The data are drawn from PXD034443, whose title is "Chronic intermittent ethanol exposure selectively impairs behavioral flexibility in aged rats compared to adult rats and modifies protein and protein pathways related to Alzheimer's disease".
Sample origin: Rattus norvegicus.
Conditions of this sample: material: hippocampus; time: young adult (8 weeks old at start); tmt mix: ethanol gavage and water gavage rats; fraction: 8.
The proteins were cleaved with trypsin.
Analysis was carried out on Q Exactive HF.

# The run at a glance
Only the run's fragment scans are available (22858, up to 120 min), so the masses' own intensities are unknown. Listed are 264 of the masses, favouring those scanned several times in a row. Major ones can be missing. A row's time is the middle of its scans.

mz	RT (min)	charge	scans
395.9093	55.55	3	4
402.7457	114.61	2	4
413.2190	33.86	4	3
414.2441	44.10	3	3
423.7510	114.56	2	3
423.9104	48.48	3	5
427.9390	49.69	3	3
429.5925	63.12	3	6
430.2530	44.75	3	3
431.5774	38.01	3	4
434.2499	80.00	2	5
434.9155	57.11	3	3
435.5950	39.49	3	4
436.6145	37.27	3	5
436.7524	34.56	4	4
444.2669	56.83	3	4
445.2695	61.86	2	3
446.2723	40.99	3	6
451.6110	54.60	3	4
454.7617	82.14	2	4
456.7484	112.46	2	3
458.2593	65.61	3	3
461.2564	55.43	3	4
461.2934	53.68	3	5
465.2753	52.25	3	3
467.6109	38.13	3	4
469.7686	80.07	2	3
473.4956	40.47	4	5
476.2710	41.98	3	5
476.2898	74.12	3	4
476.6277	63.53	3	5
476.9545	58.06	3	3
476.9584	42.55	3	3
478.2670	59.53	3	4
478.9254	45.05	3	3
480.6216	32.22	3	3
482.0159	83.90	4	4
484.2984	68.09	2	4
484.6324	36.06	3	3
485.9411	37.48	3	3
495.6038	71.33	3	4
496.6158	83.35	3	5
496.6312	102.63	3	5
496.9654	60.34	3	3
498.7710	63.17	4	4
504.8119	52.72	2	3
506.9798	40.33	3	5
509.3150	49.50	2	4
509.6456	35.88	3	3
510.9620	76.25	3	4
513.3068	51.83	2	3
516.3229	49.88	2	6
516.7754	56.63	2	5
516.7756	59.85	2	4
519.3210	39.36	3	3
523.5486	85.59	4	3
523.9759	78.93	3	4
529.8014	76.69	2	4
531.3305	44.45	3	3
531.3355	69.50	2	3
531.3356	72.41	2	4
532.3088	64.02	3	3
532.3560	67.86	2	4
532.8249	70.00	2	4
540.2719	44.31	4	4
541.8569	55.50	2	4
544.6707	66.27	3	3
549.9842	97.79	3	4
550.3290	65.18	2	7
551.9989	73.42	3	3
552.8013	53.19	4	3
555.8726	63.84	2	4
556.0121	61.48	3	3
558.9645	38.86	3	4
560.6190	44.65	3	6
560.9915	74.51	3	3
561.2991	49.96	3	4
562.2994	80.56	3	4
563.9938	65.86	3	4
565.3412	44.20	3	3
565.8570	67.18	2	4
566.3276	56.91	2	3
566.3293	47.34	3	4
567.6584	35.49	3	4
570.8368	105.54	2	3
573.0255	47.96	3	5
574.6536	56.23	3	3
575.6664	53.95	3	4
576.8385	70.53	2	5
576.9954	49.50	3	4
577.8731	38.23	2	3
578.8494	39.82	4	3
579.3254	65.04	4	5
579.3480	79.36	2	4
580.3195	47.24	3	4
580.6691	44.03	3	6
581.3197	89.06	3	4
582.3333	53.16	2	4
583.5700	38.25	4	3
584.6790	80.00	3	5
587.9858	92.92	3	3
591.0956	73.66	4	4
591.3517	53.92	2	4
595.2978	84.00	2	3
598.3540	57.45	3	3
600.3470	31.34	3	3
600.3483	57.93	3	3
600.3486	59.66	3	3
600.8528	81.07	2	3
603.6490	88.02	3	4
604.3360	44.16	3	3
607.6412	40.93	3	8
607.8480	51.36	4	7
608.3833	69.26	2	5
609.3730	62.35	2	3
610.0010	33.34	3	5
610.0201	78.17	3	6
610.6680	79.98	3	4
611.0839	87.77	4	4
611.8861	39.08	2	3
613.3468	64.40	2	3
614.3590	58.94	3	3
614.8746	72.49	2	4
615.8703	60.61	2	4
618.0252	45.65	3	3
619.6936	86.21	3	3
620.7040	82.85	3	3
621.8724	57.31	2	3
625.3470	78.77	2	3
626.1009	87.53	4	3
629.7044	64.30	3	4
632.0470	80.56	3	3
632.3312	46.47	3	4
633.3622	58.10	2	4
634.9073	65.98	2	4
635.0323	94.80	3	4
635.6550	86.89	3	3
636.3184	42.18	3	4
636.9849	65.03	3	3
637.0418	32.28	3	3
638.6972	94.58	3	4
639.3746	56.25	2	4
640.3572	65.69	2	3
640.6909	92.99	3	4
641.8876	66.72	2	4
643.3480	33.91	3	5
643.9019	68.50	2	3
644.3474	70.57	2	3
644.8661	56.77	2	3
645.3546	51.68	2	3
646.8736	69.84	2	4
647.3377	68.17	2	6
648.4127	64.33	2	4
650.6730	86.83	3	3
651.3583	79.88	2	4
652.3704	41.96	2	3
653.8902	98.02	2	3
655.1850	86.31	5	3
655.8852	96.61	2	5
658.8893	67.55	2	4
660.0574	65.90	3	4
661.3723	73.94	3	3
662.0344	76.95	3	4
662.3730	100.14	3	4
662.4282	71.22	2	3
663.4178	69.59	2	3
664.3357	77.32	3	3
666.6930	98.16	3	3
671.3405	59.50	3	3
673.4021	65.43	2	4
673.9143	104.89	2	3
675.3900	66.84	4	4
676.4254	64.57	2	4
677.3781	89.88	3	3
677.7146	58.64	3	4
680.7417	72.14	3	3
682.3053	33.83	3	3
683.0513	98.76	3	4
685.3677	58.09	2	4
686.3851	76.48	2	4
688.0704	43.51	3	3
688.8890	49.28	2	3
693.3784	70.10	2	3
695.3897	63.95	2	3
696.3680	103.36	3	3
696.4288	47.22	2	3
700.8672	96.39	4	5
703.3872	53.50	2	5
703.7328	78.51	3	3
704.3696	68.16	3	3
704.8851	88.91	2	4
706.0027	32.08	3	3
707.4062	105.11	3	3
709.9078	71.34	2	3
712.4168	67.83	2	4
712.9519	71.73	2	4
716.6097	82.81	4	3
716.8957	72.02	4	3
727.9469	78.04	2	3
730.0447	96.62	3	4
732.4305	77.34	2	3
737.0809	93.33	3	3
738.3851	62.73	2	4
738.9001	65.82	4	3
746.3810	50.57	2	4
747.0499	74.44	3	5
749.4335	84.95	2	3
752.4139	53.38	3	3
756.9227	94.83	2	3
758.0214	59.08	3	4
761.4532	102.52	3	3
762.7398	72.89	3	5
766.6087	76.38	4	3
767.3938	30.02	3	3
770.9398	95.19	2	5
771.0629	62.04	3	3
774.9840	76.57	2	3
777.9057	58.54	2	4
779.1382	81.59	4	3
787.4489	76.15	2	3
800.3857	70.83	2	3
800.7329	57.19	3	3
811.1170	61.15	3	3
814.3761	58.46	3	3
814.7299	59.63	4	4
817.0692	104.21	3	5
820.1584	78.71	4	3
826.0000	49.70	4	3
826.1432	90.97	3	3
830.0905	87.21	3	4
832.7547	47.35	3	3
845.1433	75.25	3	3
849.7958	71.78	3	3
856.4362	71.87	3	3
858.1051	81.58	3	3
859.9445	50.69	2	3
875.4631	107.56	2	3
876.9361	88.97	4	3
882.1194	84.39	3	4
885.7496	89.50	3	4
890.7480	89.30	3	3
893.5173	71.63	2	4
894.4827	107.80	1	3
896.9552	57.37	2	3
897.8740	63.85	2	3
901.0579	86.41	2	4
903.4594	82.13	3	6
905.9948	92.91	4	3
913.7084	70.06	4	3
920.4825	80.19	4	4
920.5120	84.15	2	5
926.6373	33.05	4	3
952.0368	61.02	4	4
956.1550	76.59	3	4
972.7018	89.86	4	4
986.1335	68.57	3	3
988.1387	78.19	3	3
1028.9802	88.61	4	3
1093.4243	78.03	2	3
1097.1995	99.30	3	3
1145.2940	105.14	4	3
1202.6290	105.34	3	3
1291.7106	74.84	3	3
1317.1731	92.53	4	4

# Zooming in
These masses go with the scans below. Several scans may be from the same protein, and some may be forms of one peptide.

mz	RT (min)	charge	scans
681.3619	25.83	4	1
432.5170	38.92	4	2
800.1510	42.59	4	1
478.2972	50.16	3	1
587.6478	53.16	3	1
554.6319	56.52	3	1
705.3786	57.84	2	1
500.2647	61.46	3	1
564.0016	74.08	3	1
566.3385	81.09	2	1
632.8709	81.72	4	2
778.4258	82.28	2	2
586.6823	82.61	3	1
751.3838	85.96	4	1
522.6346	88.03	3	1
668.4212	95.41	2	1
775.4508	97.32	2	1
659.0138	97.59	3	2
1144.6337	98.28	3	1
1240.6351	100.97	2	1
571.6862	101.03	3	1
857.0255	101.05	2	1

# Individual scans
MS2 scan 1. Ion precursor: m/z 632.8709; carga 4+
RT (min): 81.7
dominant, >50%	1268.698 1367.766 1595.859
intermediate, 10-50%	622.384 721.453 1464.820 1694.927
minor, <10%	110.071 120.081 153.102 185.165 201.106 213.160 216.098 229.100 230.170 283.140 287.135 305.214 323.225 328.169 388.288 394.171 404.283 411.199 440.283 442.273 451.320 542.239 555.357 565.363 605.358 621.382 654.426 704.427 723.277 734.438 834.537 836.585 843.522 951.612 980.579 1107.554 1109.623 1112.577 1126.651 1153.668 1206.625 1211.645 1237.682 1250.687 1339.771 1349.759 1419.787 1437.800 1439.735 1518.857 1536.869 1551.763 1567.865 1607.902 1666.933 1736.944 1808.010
Suggested sequence: (tmtpro)-VK(tmtpro)DSDDVPMVLVGNK(tmtpro) [very strong]
Annotated peaks:
mz,ion
185.165,int. VL-CO
201.106,int. PM-CO
213.160,int. VL
229.100,int. PM
305.214,intact tag
328.169,int. VPM
404.283,b1
451.320,y1
565.363,y2
605.358,y3-NH3
622.384,y3
704.427,y4-NH3
721.453,y4
834.537,y5
836.585,b2
951.612,b3
1153.668,b5
1250.687,b6-H2O
1268.698,b6
1339.771,a7
1349.759,b7-H2O
1367.766,b7
1464.820,b8
1567.865,a9
1595.859,b9
1666.933,a10
1694.927,b10
1808.010,b11

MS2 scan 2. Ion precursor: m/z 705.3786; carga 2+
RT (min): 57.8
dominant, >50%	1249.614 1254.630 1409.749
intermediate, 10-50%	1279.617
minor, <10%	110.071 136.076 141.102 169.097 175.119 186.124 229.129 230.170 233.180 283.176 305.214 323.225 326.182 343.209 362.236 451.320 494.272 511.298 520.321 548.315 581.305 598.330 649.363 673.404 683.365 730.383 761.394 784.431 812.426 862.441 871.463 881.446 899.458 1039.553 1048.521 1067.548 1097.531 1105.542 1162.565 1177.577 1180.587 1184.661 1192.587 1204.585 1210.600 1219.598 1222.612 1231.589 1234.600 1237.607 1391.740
Suggested sequence: (tmtpro)-GWTYSPAPAR [very strong]
Annotated peaks:
mz,ion
136.076,immonium Y
175.119,y1
229.129,y2-NH3
305.214,intact tag
326.182,y3-NH3
343.209,y3
362.236,b1
494.272,y5-NH3
511.298,y5
520.321,a2
548.315,b2
581.305,y6-NH3
598.330,y6
649.363,b3
761.394,y7
784.431,a4
812.426,b4
862.441,y8
871.463,a5
881.446,b5-H2O
899.458,b5
1039.553,a7
1048.521,y9
1067.548,b7
1409.749,p

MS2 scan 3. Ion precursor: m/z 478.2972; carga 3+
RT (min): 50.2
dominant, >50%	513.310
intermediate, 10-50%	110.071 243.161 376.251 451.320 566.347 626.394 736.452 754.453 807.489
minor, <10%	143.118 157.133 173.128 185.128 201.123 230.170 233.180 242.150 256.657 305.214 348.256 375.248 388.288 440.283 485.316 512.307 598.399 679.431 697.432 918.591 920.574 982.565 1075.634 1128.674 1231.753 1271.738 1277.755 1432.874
Suggested sequence: (tmtpro)-AHLAGLDK(tmtpro) [very strong]
Annotated peaks:
mz,ion
110.071,immonium H
157.133,int. LA-CO
185.128,int. LA
242.150,int. LAG
305.214,intact tag
348.256,a1
376.251,b1
451.320,y1
485.316,a2
513.310,b2
566.347,y2
598.399,a3
626.394,b3
679.431,y3
697.432,b4
736.452,y4
754.453,b5
807.489,y5
920.574,y6
982.565,b7
1432.874,p

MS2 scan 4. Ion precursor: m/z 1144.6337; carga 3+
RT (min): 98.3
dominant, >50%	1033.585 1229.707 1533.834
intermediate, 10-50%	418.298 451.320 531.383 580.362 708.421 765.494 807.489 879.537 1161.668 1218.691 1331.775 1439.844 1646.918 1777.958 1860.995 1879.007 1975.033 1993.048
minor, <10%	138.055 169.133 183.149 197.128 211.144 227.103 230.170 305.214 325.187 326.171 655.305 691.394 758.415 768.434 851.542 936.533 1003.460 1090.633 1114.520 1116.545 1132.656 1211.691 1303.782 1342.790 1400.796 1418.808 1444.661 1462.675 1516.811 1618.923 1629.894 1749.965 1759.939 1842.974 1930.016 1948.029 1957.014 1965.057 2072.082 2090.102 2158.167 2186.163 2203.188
Suggested sequence: (tmtpro)-LIPHNPNAGLSDLMTNPIPVPEVQEK(tmtpro) [very strong]
Annotated peaks:
mz,ion
169.133,int. PV-CO
183.149,int. IP-CO
197.128,int. PV
211.144,int. IP
227.103,int. PE
305.214,intact tag
325.187,int. NPI
326.171,int. VPE
418.298,b1
451.320,y1
531.383,b2
580.362,y2
691.394,y3-NH3
708.421,y3
758.415,b12-H2O^2
765.494,b4
768.434,y11-H2O^2
807.489,y4
851.542,a5
879.537,b5
936.533,y5
1033.585,y6
1090.633,b7
1132.656,y7
1161.668,b8
1211.691,y8-H2O
1218.691,b9
1229.707,y8
1303.782,a10
1331.775,b10
1342.790,y9
1400.796,b11-H2O
1418.808,b11
1439.844,y10
1516.811,b12-NH3
1533.834,b12
1618.923,a13
1629.894,b13-NH3
1646.918,b13
1749.965,a14
1759.939,b14-H2O
1777.958,b14
1860.995,b15-H2O
1879.007,b15
1965.057,a16
1975.033,b16-H2O
1993.048,b16
2072.082,b17-H2O
2090.102,b17
2186.163,b18-NH3
2203.188,b18

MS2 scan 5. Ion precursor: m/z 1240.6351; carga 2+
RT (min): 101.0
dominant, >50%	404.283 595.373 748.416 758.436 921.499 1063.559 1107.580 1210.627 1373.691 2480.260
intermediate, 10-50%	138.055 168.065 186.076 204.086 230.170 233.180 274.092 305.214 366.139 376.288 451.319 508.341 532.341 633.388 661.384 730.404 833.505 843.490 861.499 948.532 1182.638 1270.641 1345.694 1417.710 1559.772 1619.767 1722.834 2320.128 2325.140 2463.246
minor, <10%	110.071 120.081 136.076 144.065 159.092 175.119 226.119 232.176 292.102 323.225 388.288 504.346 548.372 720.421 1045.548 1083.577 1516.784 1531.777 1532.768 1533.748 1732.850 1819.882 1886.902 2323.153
Suggested sequence: (tmtpro)-VQESISDFYWYYSGK(tmtpro) [very strong]
Annotated peaks:
mz,ion
120.081,immonium F
136.076,immonium Y
159.092,immonium W
305.214,intact tag
376.288,a1
404.283,b1
451.319,y1
504.346,a2
508.341,y2
532.341,b2
595.373,y3
633.388,a3
661.384,b3
720.421,a4
730.404,b4-H2O
748.416,b4
758.436,y4
833.505,a5
843.490,b5-H2O
861.499,b5
921.499,y5
948.532,b6
1045.548,b7-H2O
1063.559,b7
1107.580,y6
1182.638,a8
1210.627,b8
1270.641,y7
1345.694,a9
1373.691,b9
1417.710,y8
1531.777,a10
1559.772,b10
1619.767,y10
1722.834,b11
1732.850,y11
1819.882,y12
2480.260,p

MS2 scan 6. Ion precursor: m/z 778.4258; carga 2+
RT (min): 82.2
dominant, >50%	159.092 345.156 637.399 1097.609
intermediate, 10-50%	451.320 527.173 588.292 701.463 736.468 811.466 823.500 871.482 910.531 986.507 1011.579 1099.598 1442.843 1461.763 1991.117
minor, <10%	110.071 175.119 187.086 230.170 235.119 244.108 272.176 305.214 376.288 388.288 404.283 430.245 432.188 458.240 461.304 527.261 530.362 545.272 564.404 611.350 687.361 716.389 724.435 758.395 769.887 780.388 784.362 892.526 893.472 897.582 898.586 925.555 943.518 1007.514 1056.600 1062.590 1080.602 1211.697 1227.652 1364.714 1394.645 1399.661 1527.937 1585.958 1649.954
Suggested sequence: TGWISTSSVWK(tmtpro) [very strong]
Annotated peaks:
mz,ion
159.092,immonium W
244.108,int. GW
305.214,intact tag
345.156,b3
430.245,a4
451.320,y1
458.240,b4
527.261,b5-H2O
545.272,b5
637.399,y2
736.468,y3
823.500,y4
892.526,y5-H2O
910.531,y5
1011.579,y6
1080.602,y7-H2O
1211.697,y8

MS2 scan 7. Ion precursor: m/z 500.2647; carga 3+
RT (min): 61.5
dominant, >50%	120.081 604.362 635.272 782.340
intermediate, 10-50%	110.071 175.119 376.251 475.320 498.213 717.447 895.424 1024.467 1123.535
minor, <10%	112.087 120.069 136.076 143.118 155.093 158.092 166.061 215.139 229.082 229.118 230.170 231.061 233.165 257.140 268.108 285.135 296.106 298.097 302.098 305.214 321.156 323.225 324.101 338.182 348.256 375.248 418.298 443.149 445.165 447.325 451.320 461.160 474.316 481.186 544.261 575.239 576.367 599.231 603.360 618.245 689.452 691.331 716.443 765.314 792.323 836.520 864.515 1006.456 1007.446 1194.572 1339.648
Suggested sequence: (tmtpro)-AVELFHC(cam)YR [very strong]
Annotated peaks:
mz,ion
110.071,immonium H
112.087,immonium R-NH3
120.081,immonium F
136.076,immonium Y
158.092,y1-NH3
175.119,y1
229.118,int. VE
257.140,int. FH-CO
285.135,int. FH
296.106,int. C(cam)Y-CO
298.097,int. HC(cam)
305.214,intact tag
321.156,y2-NH3
324.101,int. C(cam)Y
338.182,y2
348.256,a1
376.251,b1
445.165,int. FHC(cam)
447.325,a2
461.160,int. HC(cam)Y
475.320,b2
481.186,y3-NH3
498.213,y3
576.367,a3
604.362,b3
618.245,y4-NH3
635.272,y4
689.452,a4
717.447,b4
765.314,y5-NH3
782.340,y5
836.520,a5
864.515,b5
895.424,y6
1006.456,y7-H2O
1007.446,y7-NH3
1024.467,y7
1123.535,y8

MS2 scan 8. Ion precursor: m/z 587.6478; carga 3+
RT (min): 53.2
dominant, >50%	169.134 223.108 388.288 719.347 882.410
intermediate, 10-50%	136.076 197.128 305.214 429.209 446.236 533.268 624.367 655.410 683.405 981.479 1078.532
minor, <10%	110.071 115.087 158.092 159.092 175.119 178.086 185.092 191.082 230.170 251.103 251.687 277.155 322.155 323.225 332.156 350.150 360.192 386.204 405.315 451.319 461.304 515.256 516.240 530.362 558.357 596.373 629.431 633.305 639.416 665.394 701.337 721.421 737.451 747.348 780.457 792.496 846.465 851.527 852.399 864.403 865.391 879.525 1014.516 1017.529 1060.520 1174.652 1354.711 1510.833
Suggested sequence: SYK(tmtpro)PVYWSPSSR [very strong]
Annotated peaks:
mz,ion
136.076,immonium Y
158.092,y1-NH3
159.092,immonium W
169.134,int. PV-CO
175.119,y1
185.092,int. SP
197.128,int. PV
223.108,a2
251.103,b2
305.214,intact tag
322.155,int. YW-CO
332.156,y3-NH3
350.150,int. YW
360.192,int. PVY
429.209,y4-NH3
446.236,y4
515.256,y5-H2O
516.240,y5-NH3
530.362,int. K(tmtpro)P
533.268,y5
596.373,int. YK(tmtpro)
629.431,int. K(tmtpro)PV
633.305,int. PVYWS
655.410,a3
665.394,b3-H2O
683.405,b3
701.337,y6-H2O
719.347,y6
780.457,b4
792.496,int. YK(tmtpro)PV
851.527,a5
864.403,y7-H2O
865.391,y7-NH3
879.525,b5
882.410,y7
981.479,y8
1060.520,y9-H2O
1078.532,y9
1510.833,y10

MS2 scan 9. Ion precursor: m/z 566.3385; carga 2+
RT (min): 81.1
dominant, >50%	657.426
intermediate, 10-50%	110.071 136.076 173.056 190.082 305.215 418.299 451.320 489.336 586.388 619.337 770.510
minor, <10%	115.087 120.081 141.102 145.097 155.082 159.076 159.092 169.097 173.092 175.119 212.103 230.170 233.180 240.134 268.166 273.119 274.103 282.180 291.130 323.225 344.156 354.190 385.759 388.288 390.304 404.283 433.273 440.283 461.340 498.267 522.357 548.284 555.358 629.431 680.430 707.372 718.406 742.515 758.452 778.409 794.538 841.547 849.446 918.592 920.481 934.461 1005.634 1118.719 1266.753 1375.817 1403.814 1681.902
Suggested sequence: (tmtpro)-LAPALATGN [very strong]
Annotated peaks:
mz,ion
141.102,int. AP-CO
145.097,int. AT-CO
155.082,int. AT-H2O
159.076,int. TG
169.097,int. AP
173.056,y2-NH3
173.092,int. AT
190.082,y2
240.134,int. APA
273.119,y3-H2O
274.103,y3-NH3
282.180,int. PAL
291.130,y3
305.215,intact tag
344.156,y4-H2O
390.304,a1
418.299,b1
461.340,a2
489.336,b2
586.388,b3
629.431,a4
657.426,b4
742.515,a5
770.510,b5
841.547,b6

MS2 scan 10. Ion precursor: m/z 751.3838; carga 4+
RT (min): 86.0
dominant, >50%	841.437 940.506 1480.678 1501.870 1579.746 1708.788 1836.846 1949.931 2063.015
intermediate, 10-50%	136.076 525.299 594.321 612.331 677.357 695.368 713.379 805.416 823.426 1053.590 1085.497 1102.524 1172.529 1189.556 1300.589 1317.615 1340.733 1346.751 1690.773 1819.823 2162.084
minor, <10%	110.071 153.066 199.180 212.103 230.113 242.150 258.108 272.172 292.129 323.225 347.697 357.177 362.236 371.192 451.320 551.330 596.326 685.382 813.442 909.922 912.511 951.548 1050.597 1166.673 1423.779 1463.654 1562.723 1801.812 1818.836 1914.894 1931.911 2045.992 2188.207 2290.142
Suggested sequence: (tmtpro)-GYSTQVLLQEVYQSPC(cam)TMGQRPR [very strong]
Annotated peaks:
mz,ion
136.076,immonium Y
212.103,int. TQ-H2O
230.113,int. TQ
242.150,int. LQ
258.108,int. QE
272.172,y2
292.129,int. YQ
357.177,int. QEV
362.236,b1
371.192,int. LQE
525.299,b2
594.321,b3-H2O
596.326,y5-NH3
612.331,b3
685.382,a4
695.368,b4-H2O
713.379,b4
813.442,a5
823.426,b5-H2O
841.437,b5
909.922,y15-H2O^2
912.511,a6
940.506,b6
1053.590,b7
1085.497,y9-NH3
1102.524,y9
1166.673,b8
1172.529,y10-NH3
1189.556,y10
1300.589,y11-NH3
1317.615,y11
1423.779,b10
1463.654,y12-NH3
1480.678,y12
1562.723,y13-NH3
1579.746,y13
1690.773,y14-H2O
1708.788,y14
1818.836,y15-H2O
1819.823,y15-NH3
1836.846,y15
1931.911,y16-H2O
1949.931,y16
2045.992,y17-NH3
2063.015,y17
2162.084,y18
2290.142,y19

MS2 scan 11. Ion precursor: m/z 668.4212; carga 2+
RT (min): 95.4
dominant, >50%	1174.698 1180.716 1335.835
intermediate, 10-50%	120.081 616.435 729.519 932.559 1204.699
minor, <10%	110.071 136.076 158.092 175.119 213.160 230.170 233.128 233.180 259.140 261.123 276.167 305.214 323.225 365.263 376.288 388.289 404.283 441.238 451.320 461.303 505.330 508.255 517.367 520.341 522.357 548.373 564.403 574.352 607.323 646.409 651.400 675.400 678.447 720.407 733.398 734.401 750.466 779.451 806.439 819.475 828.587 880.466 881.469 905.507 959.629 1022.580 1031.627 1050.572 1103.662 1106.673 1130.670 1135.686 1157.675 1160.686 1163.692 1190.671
Suggested sequence: (tmtpro)-VLVIVMTTR [very strong]
Annotated peaks:
mz,ion
158.092,y1-NH3
175.119,y1
259.140,y2-NH3
276.167,y2
305.214,intact tag
376.288,a1
404.283,b1
508.255,y4
517.367,b2
607.323,y5
616.435,b3
720.407,y6
729.519,b4
819.475,y7
828.587,b5
932.559,y8
959.629,b6
1335.835,p

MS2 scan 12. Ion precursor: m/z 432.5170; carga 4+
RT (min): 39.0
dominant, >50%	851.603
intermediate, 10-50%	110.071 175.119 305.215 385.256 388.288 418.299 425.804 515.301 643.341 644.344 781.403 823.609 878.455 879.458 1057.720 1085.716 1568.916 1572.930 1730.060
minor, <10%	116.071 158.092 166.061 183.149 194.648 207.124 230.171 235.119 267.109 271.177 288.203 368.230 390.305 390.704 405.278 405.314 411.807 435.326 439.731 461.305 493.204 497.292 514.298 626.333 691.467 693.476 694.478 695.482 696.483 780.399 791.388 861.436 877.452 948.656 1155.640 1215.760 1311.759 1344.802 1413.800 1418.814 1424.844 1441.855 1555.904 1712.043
Suggested sequence: (tmtpro)-LK(tmtpro)PHEEPLR [very strong]
Annotated peaks:
mz,ion
110.071,immonium H
158.092,y1-NH3
175.119,y1
271.177,y2-NH3
288.203,y2
305.215,intact tag
368.230,y3-NH3
385.256,y3
390.305,a1
390.704,y6^2
418.299,b1
425.804,b2^2
493.204,int. PHEE
514.298,y4
643.341,y5
780.399,y6
877.452,y7

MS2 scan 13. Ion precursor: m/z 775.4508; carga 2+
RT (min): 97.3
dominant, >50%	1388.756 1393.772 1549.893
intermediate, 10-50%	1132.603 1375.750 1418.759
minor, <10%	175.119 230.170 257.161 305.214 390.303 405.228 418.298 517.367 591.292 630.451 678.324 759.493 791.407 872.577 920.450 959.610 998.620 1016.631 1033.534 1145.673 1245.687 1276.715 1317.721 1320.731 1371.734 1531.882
Suggested sequence: (tmtpro)-LVLELSGEMVR [very strong]
Annotated peaks:
mz,ion
175.119,y1
257.161,y2-NH3
305.214,intact tag
390.303,a1
405.228,y3
418.298,b1
517.367,b2
591.292,y5
630.451,b3
678.324,y6
759.493,b4
791.407,y7
872.577,b5
920.450,y8
959.610,b6
998.620,b7-H2O
1016.631,b7
1033.534,y9
1132.603,y10
1145.673,b8
1276.715,b9
1549.893,p

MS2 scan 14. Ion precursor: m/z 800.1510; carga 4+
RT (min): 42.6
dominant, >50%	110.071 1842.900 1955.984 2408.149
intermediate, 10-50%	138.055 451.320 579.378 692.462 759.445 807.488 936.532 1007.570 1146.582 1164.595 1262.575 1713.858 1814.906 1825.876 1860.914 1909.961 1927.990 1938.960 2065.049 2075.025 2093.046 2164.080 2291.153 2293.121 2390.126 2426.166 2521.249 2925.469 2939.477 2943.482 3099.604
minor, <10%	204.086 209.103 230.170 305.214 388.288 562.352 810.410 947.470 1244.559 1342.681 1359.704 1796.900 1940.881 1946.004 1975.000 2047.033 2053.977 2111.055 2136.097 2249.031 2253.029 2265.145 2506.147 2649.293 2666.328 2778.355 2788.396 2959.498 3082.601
Suggested sequence: (tmtpro)-RTQS(ph)SGQDGRPQEELHAEDLQK(tmtpro) [weak]; or (tmtpro)-RTQSS(ph)GQDGRPQEELHAEDLQK(tmtpro) [very weak]; or (tmtpro)-RT(ph)QSSGQDGRPQEELHAEDLQK(tmtpro) [very weak]
Too few site-determining ions to place the modification firmly.
Annotated peaks, taking the likeliest candidate:
mz,ion
110.071,immonium H
209.103,int. HA
305.214,intact tag
451.320,y1
562.352,y2-NH3
579.378,y2
692.462,y3
759.445,b4-H3PO4
807.488,y4
936.532,y5
1007.570,y6
1146.582,b8-H3PO4
1244.559,b8
1359.704,b10-H3PO4
1713.858,b13-H3PO4
1842.900,b14-H3PO4
1940.881,b14
1955.984,b15-H3PO4
2053.977,b15
2093.046,b16-H3PO4
2164.080,b17-H3PO4
2293.121,b18-H3PO4
2408.149,b19-H3PO4
2506.147,b19
2521.249,b20-H3PO4
2649.293,b21-H3PO4

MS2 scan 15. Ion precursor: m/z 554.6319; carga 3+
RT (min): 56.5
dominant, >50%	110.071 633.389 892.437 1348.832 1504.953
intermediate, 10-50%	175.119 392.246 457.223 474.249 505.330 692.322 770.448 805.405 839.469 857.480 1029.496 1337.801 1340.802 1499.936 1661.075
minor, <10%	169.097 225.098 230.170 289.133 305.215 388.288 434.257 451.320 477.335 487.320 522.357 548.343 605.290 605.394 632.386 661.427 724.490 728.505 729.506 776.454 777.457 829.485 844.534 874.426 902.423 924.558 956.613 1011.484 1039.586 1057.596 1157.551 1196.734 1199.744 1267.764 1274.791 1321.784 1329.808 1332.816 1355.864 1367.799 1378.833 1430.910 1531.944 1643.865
Suggested sequence: (tmtpro)-SIQHSISMPAMR [very strong]
Annotated peaks:
mz,ion
110.071,immonium H
169.097,int. PA
175.119,y1
225.098,int. HS
289.133,y2-NH3
305.215,intact tag
392.246,b1
457.223,y4-NH3
474.249,y4
477.335,a2
487.320,b2-H2O
505.330,b2
605.290,y5
605.394,a3
633.389,b3
692.322,y6
770.448,b4
805.405,y7
829.485,a5
839.469,b5-H2O
857.480,b5
874.426,y8-H2O
892.437,y8
1011.484,y9-H2O
1029.496,y9
1039.586,b7-H2O
1057.596,b7
1157.551,y10

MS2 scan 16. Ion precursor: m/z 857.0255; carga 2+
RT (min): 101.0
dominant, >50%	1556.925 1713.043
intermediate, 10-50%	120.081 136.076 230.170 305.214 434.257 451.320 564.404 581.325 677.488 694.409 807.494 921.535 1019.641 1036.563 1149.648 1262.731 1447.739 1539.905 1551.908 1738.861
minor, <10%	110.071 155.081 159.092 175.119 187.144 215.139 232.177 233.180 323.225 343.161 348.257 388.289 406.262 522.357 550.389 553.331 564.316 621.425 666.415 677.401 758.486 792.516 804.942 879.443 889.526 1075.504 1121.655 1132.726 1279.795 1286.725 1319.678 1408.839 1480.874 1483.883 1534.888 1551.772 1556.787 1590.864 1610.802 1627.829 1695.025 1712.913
Suggested sequence: (tmtpro)-EFIINDILK(tmtpro) [very strong]
Annotated peaks:
mz,ion
120.081,immonium F
305.214,intact tag
343.161,int. IND
406.262,a1
434.257,b1
451.320,y1
553.331,a2
564.404,y2
581.325,b2
666.415,a3
677.488,y3
694.409,b3
792.516,y4
807.494,b4
889.526,y5-NH3
921.535,b5
1019.641,y6
1036.563,b6
1121.655,a7
1132.726,y7
1149.648,b7
1262.731,b8
1279.795,y8
1713.043,p

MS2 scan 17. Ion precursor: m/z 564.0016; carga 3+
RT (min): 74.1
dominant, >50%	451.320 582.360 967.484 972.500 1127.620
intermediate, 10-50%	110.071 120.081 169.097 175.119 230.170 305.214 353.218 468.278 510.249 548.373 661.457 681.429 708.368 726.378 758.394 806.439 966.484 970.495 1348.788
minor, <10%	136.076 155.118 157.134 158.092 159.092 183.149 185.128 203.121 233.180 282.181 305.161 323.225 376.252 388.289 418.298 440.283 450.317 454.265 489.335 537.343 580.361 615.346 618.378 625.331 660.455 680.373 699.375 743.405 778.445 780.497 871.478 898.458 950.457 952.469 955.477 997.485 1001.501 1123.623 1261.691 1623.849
Suggested sequence: LAPALATGNTVVMK(tmtpro) [very strong]
Annotated peaks:
mz,ion
157.134,a2
185.128,b2
282.181,b3
305.214,intact tag
353.218,b4
451.320,y1
454.265,int. PALAT
537.343,b6
582.360,y2
681.429,y3
780.497,y4

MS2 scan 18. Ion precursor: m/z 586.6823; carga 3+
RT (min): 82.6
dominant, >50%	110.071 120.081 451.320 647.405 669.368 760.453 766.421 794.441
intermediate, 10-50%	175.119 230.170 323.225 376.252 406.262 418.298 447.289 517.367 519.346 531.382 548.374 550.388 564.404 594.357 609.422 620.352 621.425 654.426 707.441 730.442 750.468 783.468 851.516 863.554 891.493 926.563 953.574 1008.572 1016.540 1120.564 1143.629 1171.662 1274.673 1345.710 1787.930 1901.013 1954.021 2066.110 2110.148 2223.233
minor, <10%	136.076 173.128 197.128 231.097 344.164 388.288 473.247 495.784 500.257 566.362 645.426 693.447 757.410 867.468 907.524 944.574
Suggested sequence: (tmtpro)-TIQM(ox)LTEAVK(tmtpro) [very strong]
Annotated peaks:
mz,ion
406.262,b1
451.320,y1
519.346,b2
550.388,y2
620.352,y8^2
621.425,y3
647.405,b3
730.442,b4-CH4SO
750.468,y4
794.441,b4
851.516,y5
907.524,b5
944.574,b6-CH4SO
1008.572,b6

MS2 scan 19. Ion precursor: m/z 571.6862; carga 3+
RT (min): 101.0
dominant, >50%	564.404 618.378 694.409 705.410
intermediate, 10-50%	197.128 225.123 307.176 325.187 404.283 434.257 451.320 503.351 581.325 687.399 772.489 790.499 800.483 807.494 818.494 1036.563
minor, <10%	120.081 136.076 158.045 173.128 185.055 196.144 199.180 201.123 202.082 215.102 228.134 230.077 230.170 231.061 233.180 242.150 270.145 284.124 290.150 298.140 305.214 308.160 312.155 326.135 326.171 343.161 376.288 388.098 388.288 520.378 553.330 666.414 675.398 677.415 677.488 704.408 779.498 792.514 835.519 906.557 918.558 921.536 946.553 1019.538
The same neutral mass as scan 16, in a different charge state and at about the same time. Recurring here: that scan's b3, b4, b5, b6, y1, y2, y3 and y4.
Suggested sequence: (tmtpro)-EFIINDILK(tmtpro) [very strong]
Annotated peaks:
mz,ion
120.081,immonium F
202.082,int. ND-CO
228.134,int. IN
230.077,int. ND
305.214,intact tag
343.161,int. IND
434.257,b1
451.320,y1
553.330,a2
564.404,y2
581.325,b2
666.414,a3
677.488,y3
694.409,b3
779.498,a4
792.514,y4
807.494,b4
906.557,y5
921.536,b5
1019.538,b6-NH3
1036.563,b6

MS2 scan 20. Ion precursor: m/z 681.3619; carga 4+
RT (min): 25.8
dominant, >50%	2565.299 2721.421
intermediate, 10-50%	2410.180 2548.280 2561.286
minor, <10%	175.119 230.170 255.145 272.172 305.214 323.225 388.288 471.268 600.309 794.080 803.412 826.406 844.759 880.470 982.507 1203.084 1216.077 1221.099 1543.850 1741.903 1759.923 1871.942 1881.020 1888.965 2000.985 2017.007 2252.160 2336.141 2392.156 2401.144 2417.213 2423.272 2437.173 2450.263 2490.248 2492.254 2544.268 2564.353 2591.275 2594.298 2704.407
Suggested sequence: SANK(tmtpro)EESEK(tmtpro)ERPEEQAPR [strong]
Annotated peaks:
mz,ion
175.119,y1
255.145,y2-NH3
272.172,y2
305.214,intact tag
471.268,y4
600.309,y5
794.080,b15^3
826.406,y7
880.470,y12^2
982.507,y8
1543.850,y10
1741.903,y12-H2O
1759.923,y12
1871.942,y13-NH3
1888.965,y13
2000.985,y14-NH3
2252.160,b14
2564.353,y16

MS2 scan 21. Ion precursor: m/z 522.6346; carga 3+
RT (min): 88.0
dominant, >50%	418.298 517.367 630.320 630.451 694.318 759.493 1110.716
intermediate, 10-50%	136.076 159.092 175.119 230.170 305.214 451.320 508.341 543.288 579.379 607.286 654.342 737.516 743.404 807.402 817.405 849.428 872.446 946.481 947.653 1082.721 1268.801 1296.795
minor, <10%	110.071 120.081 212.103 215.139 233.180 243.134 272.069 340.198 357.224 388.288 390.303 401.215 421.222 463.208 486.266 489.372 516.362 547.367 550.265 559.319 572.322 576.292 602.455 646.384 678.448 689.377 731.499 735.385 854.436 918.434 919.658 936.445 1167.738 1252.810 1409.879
Against scan 13, the neutral mass is about 15.99 Da heavier. The peaks in common include that scan's b1, b2, b3, b4 and y1. Shifted by that mass: scan 13's y3 to 421.222, y5 to 607.286, y6 to 694.318, y7 to 807.402, y8 to 936.445.
Suggested sequence: (tmtpro)-LVLELSGEM(ox)VR [very strong]
Annotated peaks:
mz,ion
175.119,y1
215.139,int. LE-CO
243.134,int. LE
305.214,intact tag
357.224,y3-CH4SO
390.303,a1
418.298,b1
421.222,y3
486.266,y4-CH4SO
489.372,a2
517.367,b2
543.288,y5-CH4SO
550.265,y4
602.455,a3
607.286,y5
630.320,y6-CH4SO
630.451,b3
694.318,y6
731.499,a4
743.404,y7-CH4SO
759.493,b4
807.402,y7
872.446,y8-CH4SO
918.434,y8-H2O
936.445,y8

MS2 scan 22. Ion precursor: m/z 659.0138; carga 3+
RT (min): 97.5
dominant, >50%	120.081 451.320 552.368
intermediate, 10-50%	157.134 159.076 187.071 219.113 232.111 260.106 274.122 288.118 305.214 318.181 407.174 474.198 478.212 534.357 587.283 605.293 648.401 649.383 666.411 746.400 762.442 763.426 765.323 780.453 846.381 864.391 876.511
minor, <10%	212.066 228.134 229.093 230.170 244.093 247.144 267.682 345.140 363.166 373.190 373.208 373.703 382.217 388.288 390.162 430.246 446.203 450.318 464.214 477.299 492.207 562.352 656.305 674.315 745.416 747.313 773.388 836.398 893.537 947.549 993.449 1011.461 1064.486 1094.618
Suggested sequence: TGEGFLC(cam)VFAINNTK(tmtpro) [very strong]
Annotated peaks:
mz,ion
120.081,immonium F
159.076,b2
187.071,int. GE
219.113,int. FA
228.134,int. IN
229.093,int. NN
232.111,int. C(cam)V-CO
244.093,int. GEG
247.144,int. VF
260.106,int. C(cam)V
267.682,y2-H2O^2
274.122,int. LC(cam)
288.118,b3
305.214,intact tag
318.181,int. GFL
345.140,b4
373.190,int. LC(cam)V
382.217,y4-NH3^2
407.174,int. C(cam)VF
451.320,y1
464.214,a5
474.198,b5-H2O
478.212,int. GFLC(cam)
492.207,b5
534.357,y2-H2O
552.368,y2
587.283,b6-H2O
605.293,b6
648.401,y3-H2O
649.383,y3-NH3
666.411,y3
747.313,b7-H2O
762.442,y4-H2O
763.426,y4-NH3
765.323,b7
780.453,y4
836.398,a8
846.381,b8-H2O
864.391,b8
876.511,y5-NH3
893.537,y5
947.549,y6-NH3
993.449,b9-H2O
1011.461,b9
1064.486,b10-H2O
1094.618,y7-NH3

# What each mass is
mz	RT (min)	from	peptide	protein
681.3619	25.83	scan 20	SANK(tmtpro)EESEK(tmtpro)ERPEEQAPR	Ryr2
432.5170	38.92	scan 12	(tmtpro)-LK(tmtpro)PHEEPLR	Ptpn9
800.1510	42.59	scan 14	(tmtpro)-RTQS(ph)SGQDGRPQEELHAEDLQK(tmtpro) (site uncertain)	Pip5k1c
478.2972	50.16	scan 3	(tmtpro)-AHLAGLDK(tmtpro)	Ndufs2
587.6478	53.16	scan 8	SYK(tmtpro)PVYWSPSSR	Iars2
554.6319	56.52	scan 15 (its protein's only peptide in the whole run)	(tmtpro)-SIQHSISMPAMR	Tpd52 (rests on one peptide)
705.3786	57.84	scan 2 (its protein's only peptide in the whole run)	(tmtpro)-GWTYSPAPAR	Ildr2 (rests on one peptide)
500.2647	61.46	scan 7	(tmtpro)-AVELFHC(cam)YR	Ptpn9
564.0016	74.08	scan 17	LAPALATGNTVVMK(tmtpro)	Aldh1b1
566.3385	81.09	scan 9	(tmtpro)-LAPALATGN	Aldh1b1
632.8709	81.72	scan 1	(tmtpro)-VK(tmtpro)DSDDVPMVLVGNK(tmtpro)	Hras (or a close relative)
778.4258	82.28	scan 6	TGWISTSSVWK(tmtpro)	Iars2
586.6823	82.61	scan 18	(tmtpro)-TIQM(ox)LTEAVK(tmtpro)	Ryr2
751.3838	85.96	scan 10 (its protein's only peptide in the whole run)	(tmtpro)-GYSTQVLLQEVYQSPC(cam)TMGQRPR	Npdc1 (rests on one peptide)
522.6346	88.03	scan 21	(tmtpro)-LVLELSGEM(ox)VR	Ndufs2
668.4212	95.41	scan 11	(tmtpro)-VLVIVMTTR	Ptpn9
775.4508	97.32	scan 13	(tmtpro)-LVLELSGEMVR	Ndufs2
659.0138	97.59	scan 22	TGEGFLC(cam)VFAINNTK(tmtpro)	Hras (or a close relative)
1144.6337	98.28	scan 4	(tmtpro)-LIPHNPNAGLSDLMTNPIPVPEVQEK(tmtpro)	Ryr2
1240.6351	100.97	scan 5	(tmtpro)-VQESISDFYWYYSGK(tmtpro)	Ryr2
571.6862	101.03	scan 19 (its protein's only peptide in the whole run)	(tmtpro)-EFIINDILK(tmtpro)	Vps13d (rests on one peptide)
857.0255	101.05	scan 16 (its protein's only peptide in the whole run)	(tmtpro)-EFIINDILK(tmtpro)	Vps13d (rests on one peptide)

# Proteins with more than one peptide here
- Scans 1 and 22: 2 peptides of GTPase HRas (Hras, P20171). These scans cover residues 74-88 and 103-117 of its 189 residues. Each could also come from a close relative.
- Scans 3, 13 and 21: 2 peptides of NADH dehydrogenase [ubiquinone] iron-sulfur protein 2, mitochondrial (Ndufs2, Q641Y2). These scans cover residues 97-107 and 430-437 of its 463 residues.
- Scans 4, 5, 18 and 20: 4 peptides of Ryanodine receptor 2 (Ryr2, B0LPN4). These scans cover residues 1785-1794, 3869-3883, 4203-4220 and 4381-4406 of its 4955 residues.
- Scans 6 and 8: 2 peptides of Isoleucine--tRNA ligase, mitochondrial (Iars2, A0A0G2K261). These scans cover residues 239-250 and 861-871 of its 986 residues.
- Scans 7, 11 and 12: 3 peptides of Tyrosine-protein phosphatase non-receptor type 9 (Ptpn9, Q641Z2). These scans cover residues 61-69, 80-88 and 395-403 of its 593 residues.
- Scans 9 and 17: 2 peptides of Aldehyde dehydrogenase X, mitochondrial (Aldh1b1, Q66HF8). These scans cover residues 198-211 of its 519 residues.